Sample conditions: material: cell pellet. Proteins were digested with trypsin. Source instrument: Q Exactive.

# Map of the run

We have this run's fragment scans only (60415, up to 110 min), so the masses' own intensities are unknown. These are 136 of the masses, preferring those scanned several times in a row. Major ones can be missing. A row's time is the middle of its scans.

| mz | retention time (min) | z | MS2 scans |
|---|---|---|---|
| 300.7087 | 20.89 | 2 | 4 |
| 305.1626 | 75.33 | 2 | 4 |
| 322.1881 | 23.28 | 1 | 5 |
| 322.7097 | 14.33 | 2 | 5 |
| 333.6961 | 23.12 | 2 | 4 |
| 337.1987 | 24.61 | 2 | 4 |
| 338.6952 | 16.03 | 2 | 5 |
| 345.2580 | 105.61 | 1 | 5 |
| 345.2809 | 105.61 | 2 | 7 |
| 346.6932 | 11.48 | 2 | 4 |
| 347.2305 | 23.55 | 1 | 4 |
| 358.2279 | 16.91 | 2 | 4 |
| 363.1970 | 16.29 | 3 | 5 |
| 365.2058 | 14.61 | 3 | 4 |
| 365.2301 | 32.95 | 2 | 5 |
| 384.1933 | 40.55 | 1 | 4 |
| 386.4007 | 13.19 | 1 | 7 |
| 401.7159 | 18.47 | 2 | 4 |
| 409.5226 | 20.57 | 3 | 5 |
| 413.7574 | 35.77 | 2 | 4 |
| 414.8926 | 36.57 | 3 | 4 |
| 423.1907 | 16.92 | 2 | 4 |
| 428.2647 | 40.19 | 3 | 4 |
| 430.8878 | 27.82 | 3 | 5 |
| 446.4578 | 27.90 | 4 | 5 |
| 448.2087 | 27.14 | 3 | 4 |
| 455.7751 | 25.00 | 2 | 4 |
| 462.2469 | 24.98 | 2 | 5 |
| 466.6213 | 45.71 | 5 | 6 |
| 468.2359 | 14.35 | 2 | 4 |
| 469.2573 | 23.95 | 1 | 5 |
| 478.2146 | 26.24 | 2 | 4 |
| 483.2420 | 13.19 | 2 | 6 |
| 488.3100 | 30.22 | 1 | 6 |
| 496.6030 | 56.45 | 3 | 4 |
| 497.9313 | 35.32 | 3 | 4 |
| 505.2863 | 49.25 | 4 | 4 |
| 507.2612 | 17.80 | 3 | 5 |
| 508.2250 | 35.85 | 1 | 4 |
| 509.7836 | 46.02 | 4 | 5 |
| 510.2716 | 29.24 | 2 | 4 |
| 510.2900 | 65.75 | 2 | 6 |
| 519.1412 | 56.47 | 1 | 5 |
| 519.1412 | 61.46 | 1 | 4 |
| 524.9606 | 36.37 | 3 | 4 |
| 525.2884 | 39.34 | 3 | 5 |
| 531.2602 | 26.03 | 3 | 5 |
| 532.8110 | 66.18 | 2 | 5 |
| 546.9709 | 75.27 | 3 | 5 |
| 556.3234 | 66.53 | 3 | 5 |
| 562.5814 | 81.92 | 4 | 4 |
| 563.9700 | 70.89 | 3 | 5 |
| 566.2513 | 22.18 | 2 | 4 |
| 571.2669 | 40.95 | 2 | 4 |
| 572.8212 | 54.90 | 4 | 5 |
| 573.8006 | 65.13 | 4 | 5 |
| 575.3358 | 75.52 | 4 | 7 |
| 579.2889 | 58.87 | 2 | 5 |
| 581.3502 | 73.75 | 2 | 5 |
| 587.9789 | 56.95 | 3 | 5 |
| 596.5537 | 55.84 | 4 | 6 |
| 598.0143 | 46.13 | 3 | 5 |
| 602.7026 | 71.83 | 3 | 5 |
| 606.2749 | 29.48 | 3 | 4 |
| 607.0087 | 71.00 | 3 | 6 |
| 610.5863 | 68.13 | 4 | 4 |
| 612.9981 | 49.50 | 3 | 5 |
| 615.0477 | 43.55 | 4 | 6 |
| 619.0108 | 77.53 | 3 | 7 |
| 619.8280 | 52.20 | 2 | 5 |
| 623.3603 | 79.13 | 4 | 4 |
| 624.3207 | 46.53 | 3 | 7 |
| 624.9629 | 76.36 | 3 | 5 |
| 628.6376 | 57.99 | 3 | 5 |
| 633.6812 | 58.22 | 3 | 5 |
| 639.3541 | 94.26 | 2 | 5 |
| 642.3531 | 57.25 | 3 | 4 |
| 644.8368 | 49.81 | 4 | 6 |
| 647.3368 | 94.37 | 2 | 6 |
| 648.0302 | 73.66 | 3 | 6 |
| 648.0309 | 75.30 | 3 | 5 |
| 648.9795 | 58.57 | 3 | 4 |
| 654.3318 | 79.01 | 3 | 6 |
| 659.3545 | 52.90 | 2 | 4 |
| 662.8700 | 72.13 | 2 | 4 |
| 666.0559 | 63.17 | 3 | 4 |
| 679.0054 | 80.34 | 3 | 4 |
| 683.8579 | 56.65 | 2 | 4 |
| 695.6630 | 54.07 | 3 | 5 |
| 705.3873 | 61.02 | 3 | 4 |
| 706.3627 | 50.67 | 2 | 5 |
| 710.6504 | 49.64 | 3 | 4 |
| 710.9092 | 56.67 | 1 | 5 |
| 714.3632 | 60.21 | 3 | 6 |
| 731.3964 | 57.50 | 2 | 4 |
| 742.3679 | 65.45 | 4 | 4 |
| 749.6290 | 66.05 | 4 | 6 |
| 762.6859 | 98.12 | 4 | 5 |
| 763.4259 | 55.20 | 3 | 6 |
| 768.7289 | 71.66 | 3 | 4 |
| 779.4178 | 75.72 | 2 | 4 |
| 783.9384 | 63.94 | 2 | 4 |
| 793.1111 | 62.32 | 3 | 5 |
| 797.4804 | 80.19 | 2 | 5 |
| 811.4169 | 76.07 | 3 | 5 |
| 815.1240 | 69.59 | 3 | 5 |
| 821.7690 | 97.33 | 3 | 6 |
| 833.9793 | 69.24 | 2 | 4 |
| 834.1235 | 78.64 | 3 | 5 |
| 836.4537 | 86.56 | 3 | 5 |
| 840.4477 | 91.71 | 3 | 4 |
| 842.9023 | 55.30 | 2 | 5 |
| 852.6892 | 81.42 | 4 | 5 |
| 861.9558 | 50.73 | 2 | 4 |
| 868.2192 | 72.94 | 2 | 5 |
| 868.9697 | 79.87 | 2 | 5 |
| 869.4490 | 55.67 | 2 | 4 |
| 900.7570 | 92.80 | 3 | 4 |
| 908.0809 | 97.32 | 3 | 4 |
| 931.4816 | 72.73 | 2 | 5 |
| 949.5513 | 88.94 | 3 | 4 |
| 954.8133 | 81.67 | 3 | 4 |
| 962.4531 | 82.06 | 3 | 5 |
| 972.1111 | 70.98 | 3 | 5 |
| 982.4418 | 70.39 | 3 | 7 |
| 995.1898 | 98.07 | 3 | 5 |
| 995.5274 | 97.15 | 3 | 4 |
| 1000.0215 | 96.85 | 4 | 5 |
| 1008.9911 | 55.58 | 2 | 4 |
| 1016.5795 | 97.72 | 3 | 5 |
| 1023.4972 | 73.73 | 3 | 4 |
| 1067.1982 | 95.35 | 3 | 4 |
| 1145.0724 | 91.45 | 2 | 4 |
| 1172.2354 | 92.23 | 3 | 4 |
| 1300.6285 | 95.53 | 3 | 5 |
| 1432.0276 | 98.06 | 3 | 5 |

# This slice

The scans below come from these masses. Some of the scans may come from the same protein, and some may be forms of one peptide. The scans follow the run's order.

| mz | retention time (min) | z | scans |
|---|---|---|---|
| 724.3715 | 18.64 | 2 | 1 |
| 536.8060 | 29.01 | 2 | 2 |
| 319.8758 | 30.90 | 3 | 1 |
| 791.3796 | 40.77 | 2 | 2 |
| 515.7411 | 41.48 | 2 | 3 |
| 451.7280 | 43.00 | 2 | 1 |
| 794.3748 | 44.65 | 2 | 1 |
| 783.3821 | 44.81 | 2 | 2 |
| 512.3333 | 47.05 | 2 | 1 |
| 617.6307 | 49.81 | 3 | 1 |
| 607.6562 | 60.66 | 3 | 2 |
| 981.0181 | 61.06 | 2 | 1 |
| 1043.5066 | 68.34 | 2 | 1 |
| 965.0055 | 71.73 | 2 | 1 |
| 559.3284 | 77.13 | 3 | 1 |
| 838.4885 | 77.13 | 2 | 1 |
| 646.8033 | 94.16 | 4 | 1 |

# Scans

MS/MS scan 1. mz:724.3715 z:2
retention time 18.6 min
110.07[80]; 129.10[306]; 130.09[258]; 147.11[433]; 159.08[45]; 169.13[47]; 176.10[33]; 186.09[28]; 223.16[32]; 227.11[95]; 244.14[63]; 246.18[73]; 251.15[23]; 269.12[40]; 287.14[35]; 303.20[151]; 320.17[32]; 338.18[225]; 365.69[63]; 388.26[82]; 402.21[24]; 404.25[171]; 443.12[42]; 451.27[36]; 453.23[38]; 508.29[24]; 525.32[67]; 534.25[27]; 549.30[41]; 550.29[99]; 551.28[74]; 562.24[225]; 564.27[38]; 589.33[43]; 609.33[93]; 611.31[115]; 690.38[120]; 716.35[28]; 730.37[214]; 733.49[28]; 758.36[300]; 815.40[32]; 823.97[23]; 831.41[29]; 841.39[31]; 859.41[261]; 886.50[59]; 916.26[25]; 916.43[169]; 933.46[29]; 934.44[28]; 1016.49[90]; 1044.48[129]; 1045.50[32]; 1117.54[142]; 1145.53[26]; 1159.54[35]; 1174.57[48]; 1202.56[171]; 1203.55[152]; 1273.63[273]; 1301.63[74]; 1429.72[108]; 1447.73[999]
Likeliest peptide: SRGTC[Carbamidomethyl]PVTGQTGVK [almost certain, 99%]
From: Uncharacterized protein (FUT82_15570, A0A0B7H029, Treponema phagedenis)
Interpreted peaks: [(129.10, "y1-H2O"), (130.09, "y1-NH3"), (147.11, "y1"), (159.08, "GT internal"), (186.09, "GQ internal"), (227.11, "b2-NH3"), (244.14, "b2"), (246.18, "y2"), (269.12, "TGQ-H2O internal"), (287.14, "TGQ internal"), (303.20, "y3"), (402.21, "b4"), (404.25, "y4"), (534.25, "a5"), (562.24, "b5"), (564.27, "b11-H2O 2+"), (589.33, "y6"), (690.38, "y7"), (730.37, "a7"), (758.36, "b7"), (841.39, "b8-H2O"), (859.41, "b8"), (886.50, "y9"), (916.43, "b9"), (1016.49, "a10"), (1044.48, "b10"), (1117.54, "a11"), (1145.53, "b11"), (1174.57, "a12"), (1202.56, "b12"), (1273.63, "a13"), (1301.63, "b13"), (1447.73, "p")]

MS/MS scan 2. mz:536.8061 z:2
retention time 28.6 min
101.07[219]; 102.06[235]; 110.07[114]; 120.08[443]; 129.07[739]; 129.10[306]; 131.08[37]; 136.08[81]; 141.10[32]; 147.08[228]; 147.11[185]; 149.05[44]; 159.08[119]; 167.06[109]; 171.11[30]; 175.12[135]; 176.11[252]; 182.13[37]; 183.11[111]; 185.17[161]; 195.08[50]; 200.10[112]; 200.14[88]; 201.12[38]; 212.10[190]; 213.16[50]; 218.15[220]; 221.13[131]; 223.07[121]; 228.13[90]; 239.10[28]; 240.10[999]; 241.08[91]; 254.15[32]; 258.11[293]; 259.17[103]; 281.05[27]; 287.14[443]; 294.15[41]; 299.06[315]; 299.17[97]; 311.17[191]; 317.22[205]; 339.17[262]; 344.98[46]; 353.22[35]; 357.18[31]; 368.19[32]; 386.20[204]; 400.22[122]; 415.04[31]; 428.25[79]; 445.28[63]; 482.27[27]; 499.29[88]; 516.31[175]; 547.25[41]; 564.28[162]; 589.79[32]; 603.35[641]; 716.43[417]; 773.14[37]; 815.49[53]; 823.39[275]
Likeliest peptide: EQVISAQVAK [almost certain, 99%]
From: PASTA domain-containing protein (FUT82_09325, A0A0B7GWH7, Treponema phagedenis)
Interpreted peaks: [(102.06, "a1"), (129.10, "y1-H2O"), (147.11, "y1"), (200.14, "y2-H2O"), (201.12, "y2-NH3"), (218.15, "y2"), (240.10, "b2-H2O"), (241.08, "b2-NH3"), (258.11, "b2"), (287.14, "SAQ internal"), (299.17, "AQV internal"), (317.22, "y3"), (339.17, "b3-H2O"), (357.18, "b3"), (386.20, "SAQV internal"), (400.22, "ISAQ internal"), (428.25, "y4-NH3"), (445.28, "y4"), (499.29, "y5-NH3"), (516.31, "y5"), (603.35, "y6"), (716.43, "y7")]

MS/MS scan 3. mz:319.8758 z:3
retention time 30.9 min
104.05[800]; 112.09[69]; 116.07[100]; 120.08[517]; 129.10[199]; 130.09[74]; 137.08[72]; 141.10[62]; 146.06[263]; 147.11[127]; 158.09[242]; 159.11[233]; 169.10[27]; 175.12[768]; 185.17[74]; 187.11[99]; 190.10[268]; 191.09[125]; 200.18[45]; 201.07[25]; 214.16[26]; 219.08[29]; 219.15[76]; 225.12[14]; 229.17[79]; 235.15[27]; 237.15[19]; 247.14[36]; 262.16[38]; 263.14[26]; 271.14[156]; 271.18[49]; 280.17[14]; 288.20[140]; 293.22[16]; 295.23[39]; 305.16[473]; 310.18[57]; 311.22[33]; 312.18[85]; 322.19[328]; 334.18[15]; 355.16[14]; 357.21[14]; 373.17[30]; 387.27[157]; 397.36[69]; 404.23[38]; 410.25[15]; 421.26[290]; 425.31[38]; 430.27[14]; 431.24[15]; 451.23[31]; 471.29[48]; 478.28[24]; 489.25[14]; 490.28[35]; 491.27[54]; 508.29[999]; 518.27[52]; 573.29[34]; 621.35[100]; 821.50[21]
Likeliest peptide: LKDTIVLR [less likely, 35%] or something else [more likely than not, 65%]
From: Long-chain fatty acid--CoA ligase (FUT82_13610, A0AAE6IV50, Treponema phagedenis), if the peptide is right
Interpreted peaks: [(112.09, "imm. R-NH3"), (158.09, "y1-NH3"), (175.12, "y1"), (271.18, "y2-NH3"), (288.20, "y2"), (357.21, "b3"), (387.27, "y3")]

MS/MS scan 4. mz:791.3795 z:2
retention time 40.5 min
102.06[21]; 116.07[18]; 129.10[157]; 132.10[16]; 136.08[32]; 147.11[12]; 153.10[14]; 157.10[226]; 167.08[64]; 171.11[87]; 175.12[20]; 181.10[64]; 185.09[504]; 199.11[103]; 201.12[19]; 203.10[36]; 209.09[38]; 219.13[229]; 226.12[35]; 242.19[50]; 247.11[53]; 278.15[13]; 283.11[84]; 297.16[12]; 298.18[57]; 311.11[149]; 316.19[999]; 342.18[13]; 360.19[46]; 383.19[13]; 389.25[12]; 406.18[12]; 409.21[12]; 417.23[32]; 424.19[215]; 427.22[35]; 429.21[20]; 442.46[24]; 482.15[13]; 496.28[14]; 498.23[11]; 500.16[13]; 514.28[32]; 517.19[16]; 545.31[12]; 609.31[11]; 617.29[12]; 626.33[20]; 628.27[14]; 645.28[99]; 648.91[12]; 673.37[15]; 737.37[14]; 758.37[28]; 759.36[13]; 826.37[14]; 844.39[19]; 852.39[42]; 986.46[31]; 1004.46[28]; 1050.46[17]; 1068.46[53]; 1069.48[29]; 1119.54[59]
Likeliest peptide: M[Oxidation]YLKGQDSEPTPSL [almost certain, 99%]
From: VpsA (A0A191VM26, Treponema phagedenis)
Interpreted peaks: [(102.06, "imm. E"), (132.10, "y1"), (136.08, "imm. Y"), (157.10, "PS-CO internal"), (167.08, "PS-H2O internal"), (171.11, "PT-CO internal"), (181.10, "PT-H2O internal"), (185.09, "PS internal"), (199.11, "PT internal"), (201.12, "y2-H2O"), (219.13, "y2"), (242.19, "LK internal"), (247.11, "b2-CH4SO"), (283.11, "a2"), (298.18, "y3-H2O"), (311.11, "b2"), (316.19, "y3"), (360.19, "b3-CH4SO"), (383.19, "PTPS internal"), (406.18, "b3-H2O"), (417.23, "y4"), (424.19, "b3"), (496.28, "y5-H2O"), (514.28, "y5"), (545.31, "b5-CH4SO"), (609.31, "b5"), (673.37, "b6-CH4SO"), (737.37, "b6"), (852.39, "b7"), (1050.46, "b9-H2O"), (1068.46, "b9")]

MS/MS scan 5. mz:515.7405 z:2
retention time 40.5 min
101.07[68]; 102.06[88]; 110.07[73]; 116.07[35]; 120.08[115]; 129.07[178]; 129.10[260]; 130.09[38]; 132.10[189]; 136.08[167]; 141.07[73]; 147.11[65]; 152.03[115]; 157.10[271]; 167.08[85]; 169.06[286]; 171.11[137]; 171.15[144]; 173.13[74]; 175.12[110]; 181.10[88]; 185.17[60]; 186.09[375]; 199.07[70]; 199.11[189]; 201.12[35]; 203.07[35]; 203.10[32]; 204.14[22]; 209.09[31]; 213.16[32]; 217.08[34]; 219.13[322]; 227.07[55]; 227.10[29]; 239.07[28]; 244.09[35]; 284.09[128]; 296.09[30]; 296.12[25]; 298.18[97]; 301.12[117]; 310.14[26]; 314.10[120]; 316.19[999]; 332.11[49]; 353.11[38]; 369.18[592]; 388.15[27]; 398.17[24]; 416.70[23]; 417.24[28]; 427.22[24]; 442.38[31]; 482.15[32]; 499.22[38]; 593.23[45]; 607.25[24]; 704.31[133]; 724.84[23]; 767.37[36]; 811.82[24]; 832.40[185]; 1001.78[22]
Relative to scan 4, the neutral mass is about 551.28 Da lighter. Recurring here: scan 4's y1, y2, y3 and y4. Moved by the same mass: scan 4's b6 to 186.09 (b2 here), b7 to 301.12 (b3 here).
Likeliest peptide: GQDSEPTPSL [almost certain, 99%]
From: VpsA (A0A191VM26, Treponema phagedenis)
Interpreted peaks: [(101.07, "imm. Q"), (102.06, "imm. E"), (132.10, "y1"), (169.06, "b2-NH3"), (186.09, "b2"), (201.12, "y2-H2O"), (219.13, "y2"), (284.09, "b3-NH3"), (298.18, "y3-H2O"), (301.12, "b3"), (314.10, "DSE-H2O internal"), (316.19, "y3"), (332.11, "DSE internal"), (388.15, "b4"), (417.24, "y4")]

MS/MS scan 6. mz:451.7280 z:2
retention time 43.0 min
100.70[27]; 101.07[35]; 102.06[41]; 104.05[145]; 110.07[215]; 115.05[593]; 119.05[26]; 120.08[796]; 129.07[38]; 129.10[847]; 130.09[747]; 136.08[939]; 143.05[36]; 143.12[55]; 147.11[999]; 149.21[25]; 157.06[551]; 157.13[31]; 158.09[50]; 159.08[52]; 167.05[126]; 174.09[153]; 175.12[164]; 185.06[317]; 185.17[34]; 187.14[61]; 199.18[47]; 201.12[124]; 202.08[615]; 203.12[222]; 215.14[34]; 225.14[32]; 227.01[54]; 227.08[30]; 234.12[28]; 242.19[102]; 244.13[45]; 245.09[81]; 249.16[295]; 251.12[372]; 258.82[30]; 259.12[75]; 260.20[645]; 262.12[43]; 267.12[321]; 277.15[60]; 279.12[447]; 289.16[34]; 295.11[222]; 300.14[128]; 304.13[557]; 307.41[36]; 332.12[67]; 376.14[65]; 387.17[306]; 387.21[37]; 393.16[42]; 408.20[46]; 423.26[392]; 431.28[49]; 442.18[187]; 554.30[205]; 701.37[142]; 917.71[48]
Likeliest peptide: SNFMYLK [almost certain, 99%]
From: PASTA domain-containing protein (FUT82_09325, A0A0B7GWH7, Treponema phagedenis)
Interpreted peaks: [(104.05, "imm. M"), (120.08, "imm. F"), (129.10, "y1-H2O"), (130.09, "y1-NH3"), (136.08, "imm. Y"), (147.11, "y1"), (174.09, "a2"), (185.06, "b2-NH3"), (202.08, "b2"), (234.12, "NF-CO internal"), (242.19, "y2-H2O"), (249.16, "YL-CO internal"), (251.12, "FM-CO internal"), (260.20, "y2"), (262.12, "NF internal"), (267.12, "MY-CO internal"), (277.15, "YL internal"), (279.12, "FM internal"), (295.11, "MY internal"), (332.12, "b3-NH3"), (393.16, "NFM internal"), (408.20, "MYL internal"), (423.26, "y3"), (442.18, "FMY internal"), (554.30, "y4"), (701.37, "y5")]

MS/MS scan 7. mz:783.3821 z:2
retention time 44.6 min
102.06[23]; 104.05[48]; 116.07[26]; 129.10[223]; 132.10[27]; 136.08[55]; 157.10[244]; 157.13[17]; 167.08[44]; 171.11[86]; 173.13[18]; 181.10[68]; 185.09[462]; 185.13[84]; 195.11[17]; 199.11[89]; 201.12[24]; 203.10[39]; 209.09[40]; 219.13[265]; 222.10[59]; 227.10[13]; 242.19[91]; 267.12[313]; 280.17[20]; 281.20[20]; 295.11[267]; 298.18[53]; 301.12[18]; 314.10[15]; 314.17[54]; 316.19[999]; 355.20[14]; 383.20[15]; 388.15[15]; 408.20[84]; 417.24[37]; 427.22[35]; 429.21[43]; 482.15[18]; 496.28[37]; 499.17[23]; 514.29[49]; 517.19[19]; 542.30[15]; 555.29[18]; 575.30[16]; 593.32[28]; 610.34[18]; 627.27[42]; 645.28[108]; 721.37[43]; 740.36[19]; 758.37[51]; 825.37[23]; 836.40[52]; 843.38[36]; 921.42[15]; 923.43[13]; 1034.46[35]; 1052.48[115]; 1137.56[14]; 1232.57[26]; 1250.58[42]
Relative to scan 4, the neutral mass is about 15.99 Da lighter. Recurring here: that scan's y1, y2, y3, y4 and y5. Moved by the same mass: that scan's b2 to 295.11, b3 to 408.20, b5 to 593.32, b6 to 721.37, b7 to 836.40.
Likeliest peptide: MYLKGQDSEPTPSL [almost certain, 99%]
From: VpsA (A0A191VM26, Treponema phagedenis)
Interpreted peaks: [(102.06, "imm. E"), (104.05, "imm. M"), (132.10, "y1"), (136.08, "imm. Y"), (157.10, "PS-CO internal"), (167.08, "PS-H2O internal"), (171.11, "PT-CO internal"), (181.10, "PT-H2O internal"), (185.09, "PS internal"), (199.11, "PT internal"), (201.12, "y2-H2O"), (209.09, "EP-H2O internal"), (219.13, "y2"), (227.10, "EP internal"), (242.19, "LK internal"), (267.12, "a2"), (295.11, "b2"), (298.18, "y3-H2O"), (301.12, "GQD internal"), (316.19, "y3"), (388.15, "GQDS internal"), (408.20, "b3"), (417.24, "y4"), (429.21, "KGQD internal"), (496.28, "y5-H2O"), (514.29, "y5"), (575.30, "b5-H2O"), (593.32, "b5"), (721.37, "b6"), (836.40, "b7"), (923.43, "b8"), (1034.46, "b9-H2O"), (1052.48, "b9"), (1232.57, "b11-H2O"), (1250.58, "b11")]

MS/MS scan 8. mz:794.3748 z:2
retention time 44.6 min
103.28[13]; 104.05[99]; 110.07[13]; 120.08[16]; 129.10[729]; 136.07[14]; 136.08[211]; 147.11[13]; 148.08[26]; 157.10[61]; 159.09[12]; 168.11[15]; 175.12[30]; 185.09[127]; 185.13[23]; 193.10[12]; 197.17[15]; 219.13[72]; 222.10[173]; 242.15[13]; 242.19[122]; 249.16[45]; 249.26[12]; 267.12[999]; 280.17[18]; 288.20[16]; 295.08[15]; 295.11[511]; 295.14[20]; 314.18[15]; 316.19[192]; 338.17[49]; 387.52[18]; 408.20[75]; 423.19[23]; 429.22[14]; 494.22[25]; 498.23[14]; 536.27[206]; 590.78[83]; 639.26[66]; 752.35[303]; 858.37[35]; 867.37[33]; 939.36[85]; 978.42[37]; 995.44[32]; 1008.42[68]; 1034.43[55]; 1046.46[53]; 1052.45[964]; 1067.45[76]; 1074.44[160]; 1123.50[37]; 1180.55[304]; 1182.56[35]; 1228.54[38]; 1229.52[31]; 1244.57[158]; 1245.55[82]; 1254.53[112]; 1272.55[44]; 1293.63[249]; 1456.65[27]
Compared with scan 7, this peptide measures about 21.99 Da heavier. Recurring here: that scan's b2, b3, y2 and y3. Moved by the same mass: scan 7's b9 to 1074.44, b11 to 1272.55.
Likeliest peptide: MYLKGQDSEPTPSL, carrying a sodium ion in place of a proton (+21.982 Da) at an undetermined site [highly likely, 90%]
From: VpsA (A0A191VM26, Treponema phagedenis)
Interpreted peaks: [(104.05, "imm. M"), (136.08, "imm. Y"), (157.10, "PS-CO internal"), (185.09, "PS internal"), (219.13, "y2"), (242.19, "LK internal"), (267.12, "a2"), (295.11, "b2"), (316.19, "y3"), (408.20, "b3"), (590.78, "y11 2+"), (752.35, "y7"), (867.37, "y8"), (995.44, "y9"), (1034.43, "y10-H2O"), (1046.46, "a9"), (1052.45, "y10"), (1074.44, "b9"), (1180.55, "y11"), (1244.57, "a11"), (1254.53, "b11-H2O"), (1272.55, "b11"), (1293.63, "y12"), (1456.65, "b13")]

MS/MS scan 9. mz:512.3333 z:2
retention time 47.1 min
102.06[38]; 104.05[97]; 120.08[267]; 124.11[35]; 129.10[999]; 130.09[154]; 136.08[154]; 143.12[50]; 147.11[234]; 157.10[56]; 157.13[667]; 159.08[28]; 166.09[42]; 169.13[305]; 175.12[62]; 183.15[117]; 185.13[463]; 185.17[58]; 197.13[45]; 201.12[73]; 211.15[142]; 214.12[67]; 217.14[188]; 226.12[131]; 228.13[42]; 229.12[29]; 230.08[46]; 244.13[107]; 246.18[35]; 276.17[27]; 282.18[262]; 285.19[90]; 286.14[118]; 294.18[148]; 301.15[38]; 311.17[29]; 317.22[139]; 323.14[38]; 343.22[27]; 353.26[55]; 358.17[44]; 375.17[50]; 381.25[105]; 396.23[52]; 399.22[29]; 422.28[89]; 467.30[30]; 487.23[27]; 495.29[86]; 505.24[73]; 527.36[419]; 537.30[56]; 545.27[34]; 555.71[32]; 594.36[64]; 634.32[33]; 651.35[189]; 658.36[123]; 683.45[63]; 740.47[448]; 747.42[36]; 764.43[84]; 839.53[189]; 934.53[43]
Likeliest peptide: ALVGGVPIAVK [almost certain, 99%]
From: PASTA domain-containing protein (FUT82_09325, A0A0B7GWH7, Treponema phagedenis)
Interpreted peaks: [(129.10, "y1-H2O"), (130.09, "y1-NH3"), (147.11, "y1"), (157.13, "a2"), (185.13, "b2"), (214.12, "VGG internal"), (246.18, "y2"), (282.18, "PIA internal"), (311.17, "GGVP internal"), (317.22, "y3"), (381.25, "VPIA internal"), (527.36, "y5"), (594.36, "b7"), (683.45, "y7"), (740.47, "y8"), (839.53, "y9")]

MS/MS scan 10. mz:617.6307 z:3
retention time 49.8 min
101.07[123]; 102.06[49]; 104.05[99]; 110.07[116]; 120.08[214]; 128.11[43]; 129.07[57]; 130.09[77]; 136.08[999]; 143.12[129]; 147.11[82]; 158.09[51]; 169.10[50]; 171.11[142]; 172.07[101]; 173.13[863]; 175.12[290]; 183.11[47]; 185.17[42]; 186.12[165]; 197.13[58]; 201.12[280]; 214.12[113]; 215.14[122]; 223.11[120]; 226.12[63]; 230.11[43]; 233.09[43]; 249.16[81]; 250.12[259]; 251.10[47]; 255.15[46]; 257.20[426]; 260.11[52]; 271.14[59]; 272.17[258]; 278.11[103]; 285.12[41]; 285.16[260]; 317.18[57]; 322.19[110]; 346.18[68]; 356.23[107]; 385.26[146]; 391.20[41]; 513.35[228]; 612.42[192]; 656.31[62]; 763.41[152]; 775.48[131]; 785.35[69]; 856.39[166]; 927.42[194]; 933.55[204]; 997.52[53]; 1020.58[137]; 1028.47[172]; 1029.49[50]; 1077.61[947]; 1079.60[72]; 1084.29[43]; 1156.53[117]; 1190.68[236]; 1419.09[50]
Likeliest peptide: TVLSYMQTAAEEGTGHR [almost certain, 99%]
From: PASTA domain-containing protein (FUT82_09325, A0A0B7GWH7, Treponema phagedenis)
Interpreted peaks: [(101.07, "imm. Q"), (102.06, "imm. E"), (104.05, "imm. M"), (110.07, "imm. H"), (136.08, "imm. Y"), (158.09, "y1-NH3"), (173.13, "a2"), (175.12, "y1"), (183.11, "b2-H2O"), (201.12, "b2"), (656.31, "y6"), (785.35, "y7"), (856.39, "y8"), (927.42, "y9"), (1028.47, "y10"), (1156.53, "y11")]
Likely co-fragmented peptide: IGNVNYLGSGTYVKIPR (3+), giving b2 171.11, y2 272.17, b3 285.16, y3 385.26, y4 513.35, y5 612.42, y6 775.48, y8 933.55, y9 1020.58, y10 1077.61, y11 1190.68

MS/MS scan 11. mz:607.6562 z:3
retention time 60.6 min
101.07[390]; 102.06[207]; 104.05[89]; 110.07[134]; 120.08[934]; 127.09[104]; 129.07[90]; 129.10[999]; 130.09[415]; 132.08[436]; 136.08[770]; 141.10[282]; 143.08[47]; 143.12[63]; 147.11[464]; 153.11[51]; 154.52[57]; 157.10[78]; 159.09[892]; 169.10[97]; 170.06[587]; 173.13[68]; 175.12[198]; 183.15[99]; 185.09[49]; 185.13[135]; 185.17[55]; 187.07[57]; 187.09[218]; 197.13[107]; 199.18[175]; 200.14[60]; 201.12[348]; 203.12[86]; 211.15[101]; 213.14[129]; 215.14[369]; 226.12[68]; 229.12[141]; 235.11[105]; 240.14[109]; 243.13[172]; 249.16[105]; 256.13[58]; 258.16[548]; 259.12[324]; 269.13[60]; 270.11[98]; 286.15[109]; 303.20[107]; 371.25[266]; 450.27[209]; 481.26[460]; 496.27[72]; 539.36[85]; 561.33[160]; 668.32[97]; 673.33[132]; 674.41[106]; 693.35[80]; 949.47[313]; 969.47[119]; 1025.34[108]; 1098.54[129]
Likeliest peptide: not identified

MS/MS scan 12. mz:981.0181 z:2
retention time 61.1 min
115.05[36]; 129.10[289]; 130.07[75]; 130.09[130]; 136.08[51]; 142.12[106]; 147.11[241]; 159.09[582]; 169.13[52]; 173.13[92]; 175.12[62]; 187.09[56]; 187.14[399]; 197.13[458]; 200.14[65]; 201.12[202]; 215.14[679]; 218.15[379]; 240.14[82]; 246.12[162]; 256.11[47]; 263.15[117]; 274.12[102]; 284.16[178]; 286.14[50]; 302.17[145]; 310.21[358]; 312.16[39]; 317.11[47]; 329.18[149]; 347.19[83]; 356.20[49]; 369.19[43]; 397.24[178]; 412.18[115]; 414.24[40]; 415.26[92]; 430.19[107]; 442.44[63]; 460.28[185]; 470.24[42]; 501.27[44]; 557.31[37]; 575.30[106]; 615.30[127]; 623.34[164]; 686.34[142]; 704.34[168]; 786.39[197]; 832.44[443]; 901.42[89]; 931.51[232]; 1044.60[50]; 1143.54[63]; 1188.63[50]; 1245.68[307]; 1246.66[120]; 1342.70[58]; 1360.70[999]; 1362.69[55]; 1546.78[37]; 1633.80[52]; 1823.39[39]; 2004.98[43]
Likeliest peptide: no confident match

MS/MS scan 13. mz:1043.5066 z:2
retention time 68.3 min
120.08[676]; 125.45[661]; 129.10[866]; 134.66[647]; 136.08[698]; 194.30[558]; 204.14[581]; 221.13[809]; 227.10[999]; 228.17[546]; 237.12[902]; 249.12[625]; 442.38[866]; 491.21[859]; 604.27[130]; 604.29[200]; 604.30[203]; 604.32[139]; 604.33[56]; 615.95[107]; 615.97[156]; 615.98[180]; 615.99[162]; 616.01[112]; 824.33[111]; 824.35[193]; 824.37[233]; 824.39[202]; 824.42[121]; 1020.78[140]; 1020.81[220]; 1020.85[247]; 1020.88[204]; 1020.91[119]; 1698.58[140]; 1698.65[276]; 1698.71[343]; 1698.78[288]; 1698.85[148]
Likeliest peptide: TYPENSLASTVVGYLGDDGK [about even, 60%] or something else [about even, 40%]
From: PASTA domain-containing protein (FUT82_09325, A0A0B7GWH7, Treponema phagedenis), if the peptide is right
Interpreted peaks: [(129.10, "y1-H2O"), (136.08, "imm. Y"), (204.14, "y2"), (237.12, "a2"), (491.21, "b4"), (604.29, "y6"), (824.37, "y8")]

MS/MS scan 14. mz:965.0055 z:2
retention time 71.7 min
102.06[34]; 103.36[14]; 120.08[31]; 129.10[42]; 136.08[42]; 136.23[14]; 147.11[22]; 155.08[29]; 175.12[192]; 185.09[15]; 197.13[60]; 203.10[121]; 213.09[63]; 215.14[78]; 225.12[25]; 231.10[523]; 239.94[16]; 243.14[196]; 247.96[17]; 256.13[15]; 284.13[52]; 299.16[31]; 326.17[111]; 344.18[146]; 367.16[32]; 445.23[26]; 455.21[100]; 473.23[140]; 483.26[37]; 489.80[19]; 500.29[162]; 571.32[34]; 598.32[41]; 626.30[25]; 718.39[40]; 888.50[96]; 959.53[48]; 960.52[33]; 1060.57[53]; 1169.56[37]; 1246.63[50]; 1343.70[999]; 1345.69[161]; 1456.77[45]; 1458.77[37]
Likeliest peptide: TEIELPGETAGLFAPLDR [almost certain, 99%]
From: PASTA domain-containing protein (FUT82_09325, A0A0B7GWH7, Treponema phagedenis)
Interpreted peaks: [(102.06, "imm. E"), (120.08, "imm. F"), (155.08, "PG internal"), (175.12, "y1"), (203.10, "a2"), (213.09, "b2-H2O"), (215.14, "EI-CO internal"), (225.12, "EI-H2O internal"), (231.10, "b2"), (243.14, "EI internal"), (284.13, "PGE internal"), (326.17, "b3-H2O"), (344.18, "b3"), (455.21, "b4-H2O"), (473.23, "b4"), (483.26, "y4-NH3"), (500.29, "y4"), (571.32, "y5"), (718.39, "y6"), (888.50, "y8"), (959.53, "y9"), (1060.57, "y10"), (1246.63, "y12"), (1343.70, "y13"), (1456.77, "y14")]

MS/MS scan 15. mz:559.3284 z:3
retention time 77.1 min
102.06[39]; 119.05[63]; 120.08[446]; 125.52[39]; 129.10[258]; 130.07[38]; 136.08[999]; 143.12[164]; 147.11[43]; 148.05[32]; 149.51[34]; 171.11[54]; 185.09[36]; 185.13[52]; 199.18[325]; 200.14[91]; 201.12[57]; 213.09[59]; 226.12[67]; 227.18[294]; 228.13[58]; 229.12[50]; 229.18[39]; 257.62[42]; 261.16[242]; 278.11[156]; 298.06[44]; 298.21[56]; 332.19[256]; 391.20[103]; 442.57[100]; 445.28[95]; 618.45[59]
Likeliest peptide: ILAVETTLYNLIANK [highly likely, 90%]
From: PASTA domain-containing protein (FUT82_09325, A0A0B7GWH7, Treponema phagedenis)
Interpreted peaks: [(102.06, "imm. E"), (129.10, "y1-H2O"), (136.08, "imm. Y"), (143.12, "AV-CO internal"), (147.11, "y1"), (171.11, "AV internal"), (185.13, "LA internal"), (199.18, "a2"), (200.14, "NL-CO internal"), (201.12, "VE-CO internal"), (227.18, "b2"), (228.13, "NL internal"), (229.12, "VE internal"), (261.16, "y2"), (278.11, "YN internal"), (298.21, "b3"), (332.19, "y3"), (391.20, "LYN internal"), (445.28, "y4")]

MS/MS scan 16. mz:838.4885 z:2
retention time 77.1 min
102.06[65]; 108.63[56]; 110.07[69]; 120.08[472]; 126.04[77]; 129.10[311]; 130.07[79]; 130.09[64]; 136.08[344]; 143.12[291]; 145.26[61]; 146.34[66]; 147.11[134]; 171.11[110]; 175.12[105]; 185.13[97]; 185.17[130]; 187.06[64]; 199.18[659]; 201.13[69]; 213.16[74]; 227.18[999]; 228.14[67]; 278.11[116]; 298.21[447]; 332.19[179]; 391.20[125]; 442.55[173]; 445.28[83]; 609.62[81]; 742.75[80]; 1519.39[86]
Same neutral mass as scan 15, in a different charge state and at about the same time. Shared peaks include that scan's b2, b3, y1, y3 and y4.
Likeliest peptide: ILAVETTLYNLIANK [highly likely, 90%]
From: PASTA domain-containing protein (FUT82_09325, A0A0B7GWH7, Treponema phagedenis)
Interpreted peaks: [(102.06, "imm. E"), (129.10, "y1-H2O"), (130.09, "y1-NH3"), (136.08, "imm. Y"), (143.12, "AV-CO internal"), (147.11, "y1"), (171.11, "AV internal"), (185.13, "LA internal"), (199.18, "a2"), (227.18, "b2"), (228.14, "NL internal"), (278.11, "YN internal"), (298.21, "b3"), (332.19, "y3"), (391.20, "LYN internal"), (445.28, "y4")]

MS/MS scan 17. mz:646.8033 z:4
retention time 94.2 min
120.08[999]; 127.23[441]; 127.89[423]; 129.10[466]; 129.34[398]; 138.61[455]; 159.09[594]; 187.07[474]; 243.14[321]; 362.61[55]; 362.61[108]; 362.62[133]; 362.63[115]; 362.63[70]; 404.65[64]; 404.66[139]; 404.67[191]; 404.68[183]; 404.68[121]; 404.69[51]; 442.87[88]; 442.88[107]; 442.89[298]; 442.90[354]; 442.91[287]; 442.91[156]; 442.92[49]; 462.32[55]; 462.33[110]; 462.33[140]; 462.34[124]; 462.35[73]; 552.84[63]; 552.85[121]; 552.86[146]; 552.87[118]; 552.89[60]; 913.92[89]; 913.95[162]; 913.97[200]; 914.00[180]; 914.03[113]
Likeliest peptide: no confident match

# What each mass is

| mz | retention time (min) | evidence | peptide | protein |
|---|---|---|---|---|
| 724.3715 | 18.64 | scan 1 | SRGTC[Carbamidomethyl]PVTGQTGVK | Uncharacterized protein (A0A0B7H029) |
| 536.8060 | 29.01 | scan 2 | EQVISAQVAK | PASTA domain-containing protein (A0A0B7GWH7) |
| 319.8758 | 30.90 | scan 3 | LKDTIVLR (only a guess) | Long-chain fatty acid--CoA ligase (A0AAE6IV50), if the peptide is right |
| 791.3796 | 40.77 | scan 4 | M[Oxidation]YLKGQDSEPTPSL | VpsA (A0A191VM26) |
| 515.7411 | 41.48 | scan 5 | GQDSEPTPSL | VpsA (A0A191VM26) |
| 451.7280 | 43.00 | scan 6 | SNFMYLK | PASTA domain-containing protein (A0A0B7GWH7) |
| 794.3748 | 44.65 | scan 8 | MYLKGQDSEPTPSL, carrying a sodium ion in place of a proton (+21.982 Da) at an undetermined site | VpsA (A0A191VM26) |
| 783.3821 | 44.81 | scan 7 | MYLKGQDSEPTPSL | VpsA (A0A191VM26) |
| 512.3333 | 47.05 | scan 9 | ALVGGVPIAVK | PASTA domain-containing protein (A0A0B7GWH7) |
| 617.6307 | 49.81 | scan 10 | TVLSYMQTAAEEGTGHR | PASTA domain-containing protein (A0A0B7GWH7) |
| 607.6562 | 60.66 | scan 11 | unknown | - |
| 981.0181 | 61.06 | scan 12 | unknown | - |
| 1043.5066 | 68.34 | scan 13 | TYPENSLASTVVGYLGDDGK (uncertain) | PASTA domain-containing protein (A0A0B7GWH7), if the peptide is right |
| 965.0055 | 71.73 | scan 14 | TEIELPGETAGLFAPLDR | PASTA domain-containing protein (A0A0B7GWH7) |
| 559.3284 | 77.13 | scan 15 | ILAVETTLYNLIANK | PASTA domain-containing protein (A0A0B7GWH7) |
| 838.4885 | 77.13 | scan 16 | ILAVETTLYNLIANK | PASTA domain-containing protein (A0A0B7GWH7) |
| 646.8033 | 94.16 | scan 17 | unknown | - |

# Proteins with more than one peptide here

- Scans 2, 6, 9, 10, 14, 15 and 16: 6 peptides of PASTA domain-containing protein (FUT82_09325, A0A0B7GWH7, Treponema phagedenis). These scans cover residues 58-72, 105-111, 358-375 and 436-473 of its 623 residues. Scan 13 may belong here too.
- Scans 4, 5, 7 and 8: 2 peptides of VpsA (A0A191VM26, Treponema phagedenis). These scans cover residues 202-215 of its 215 residues.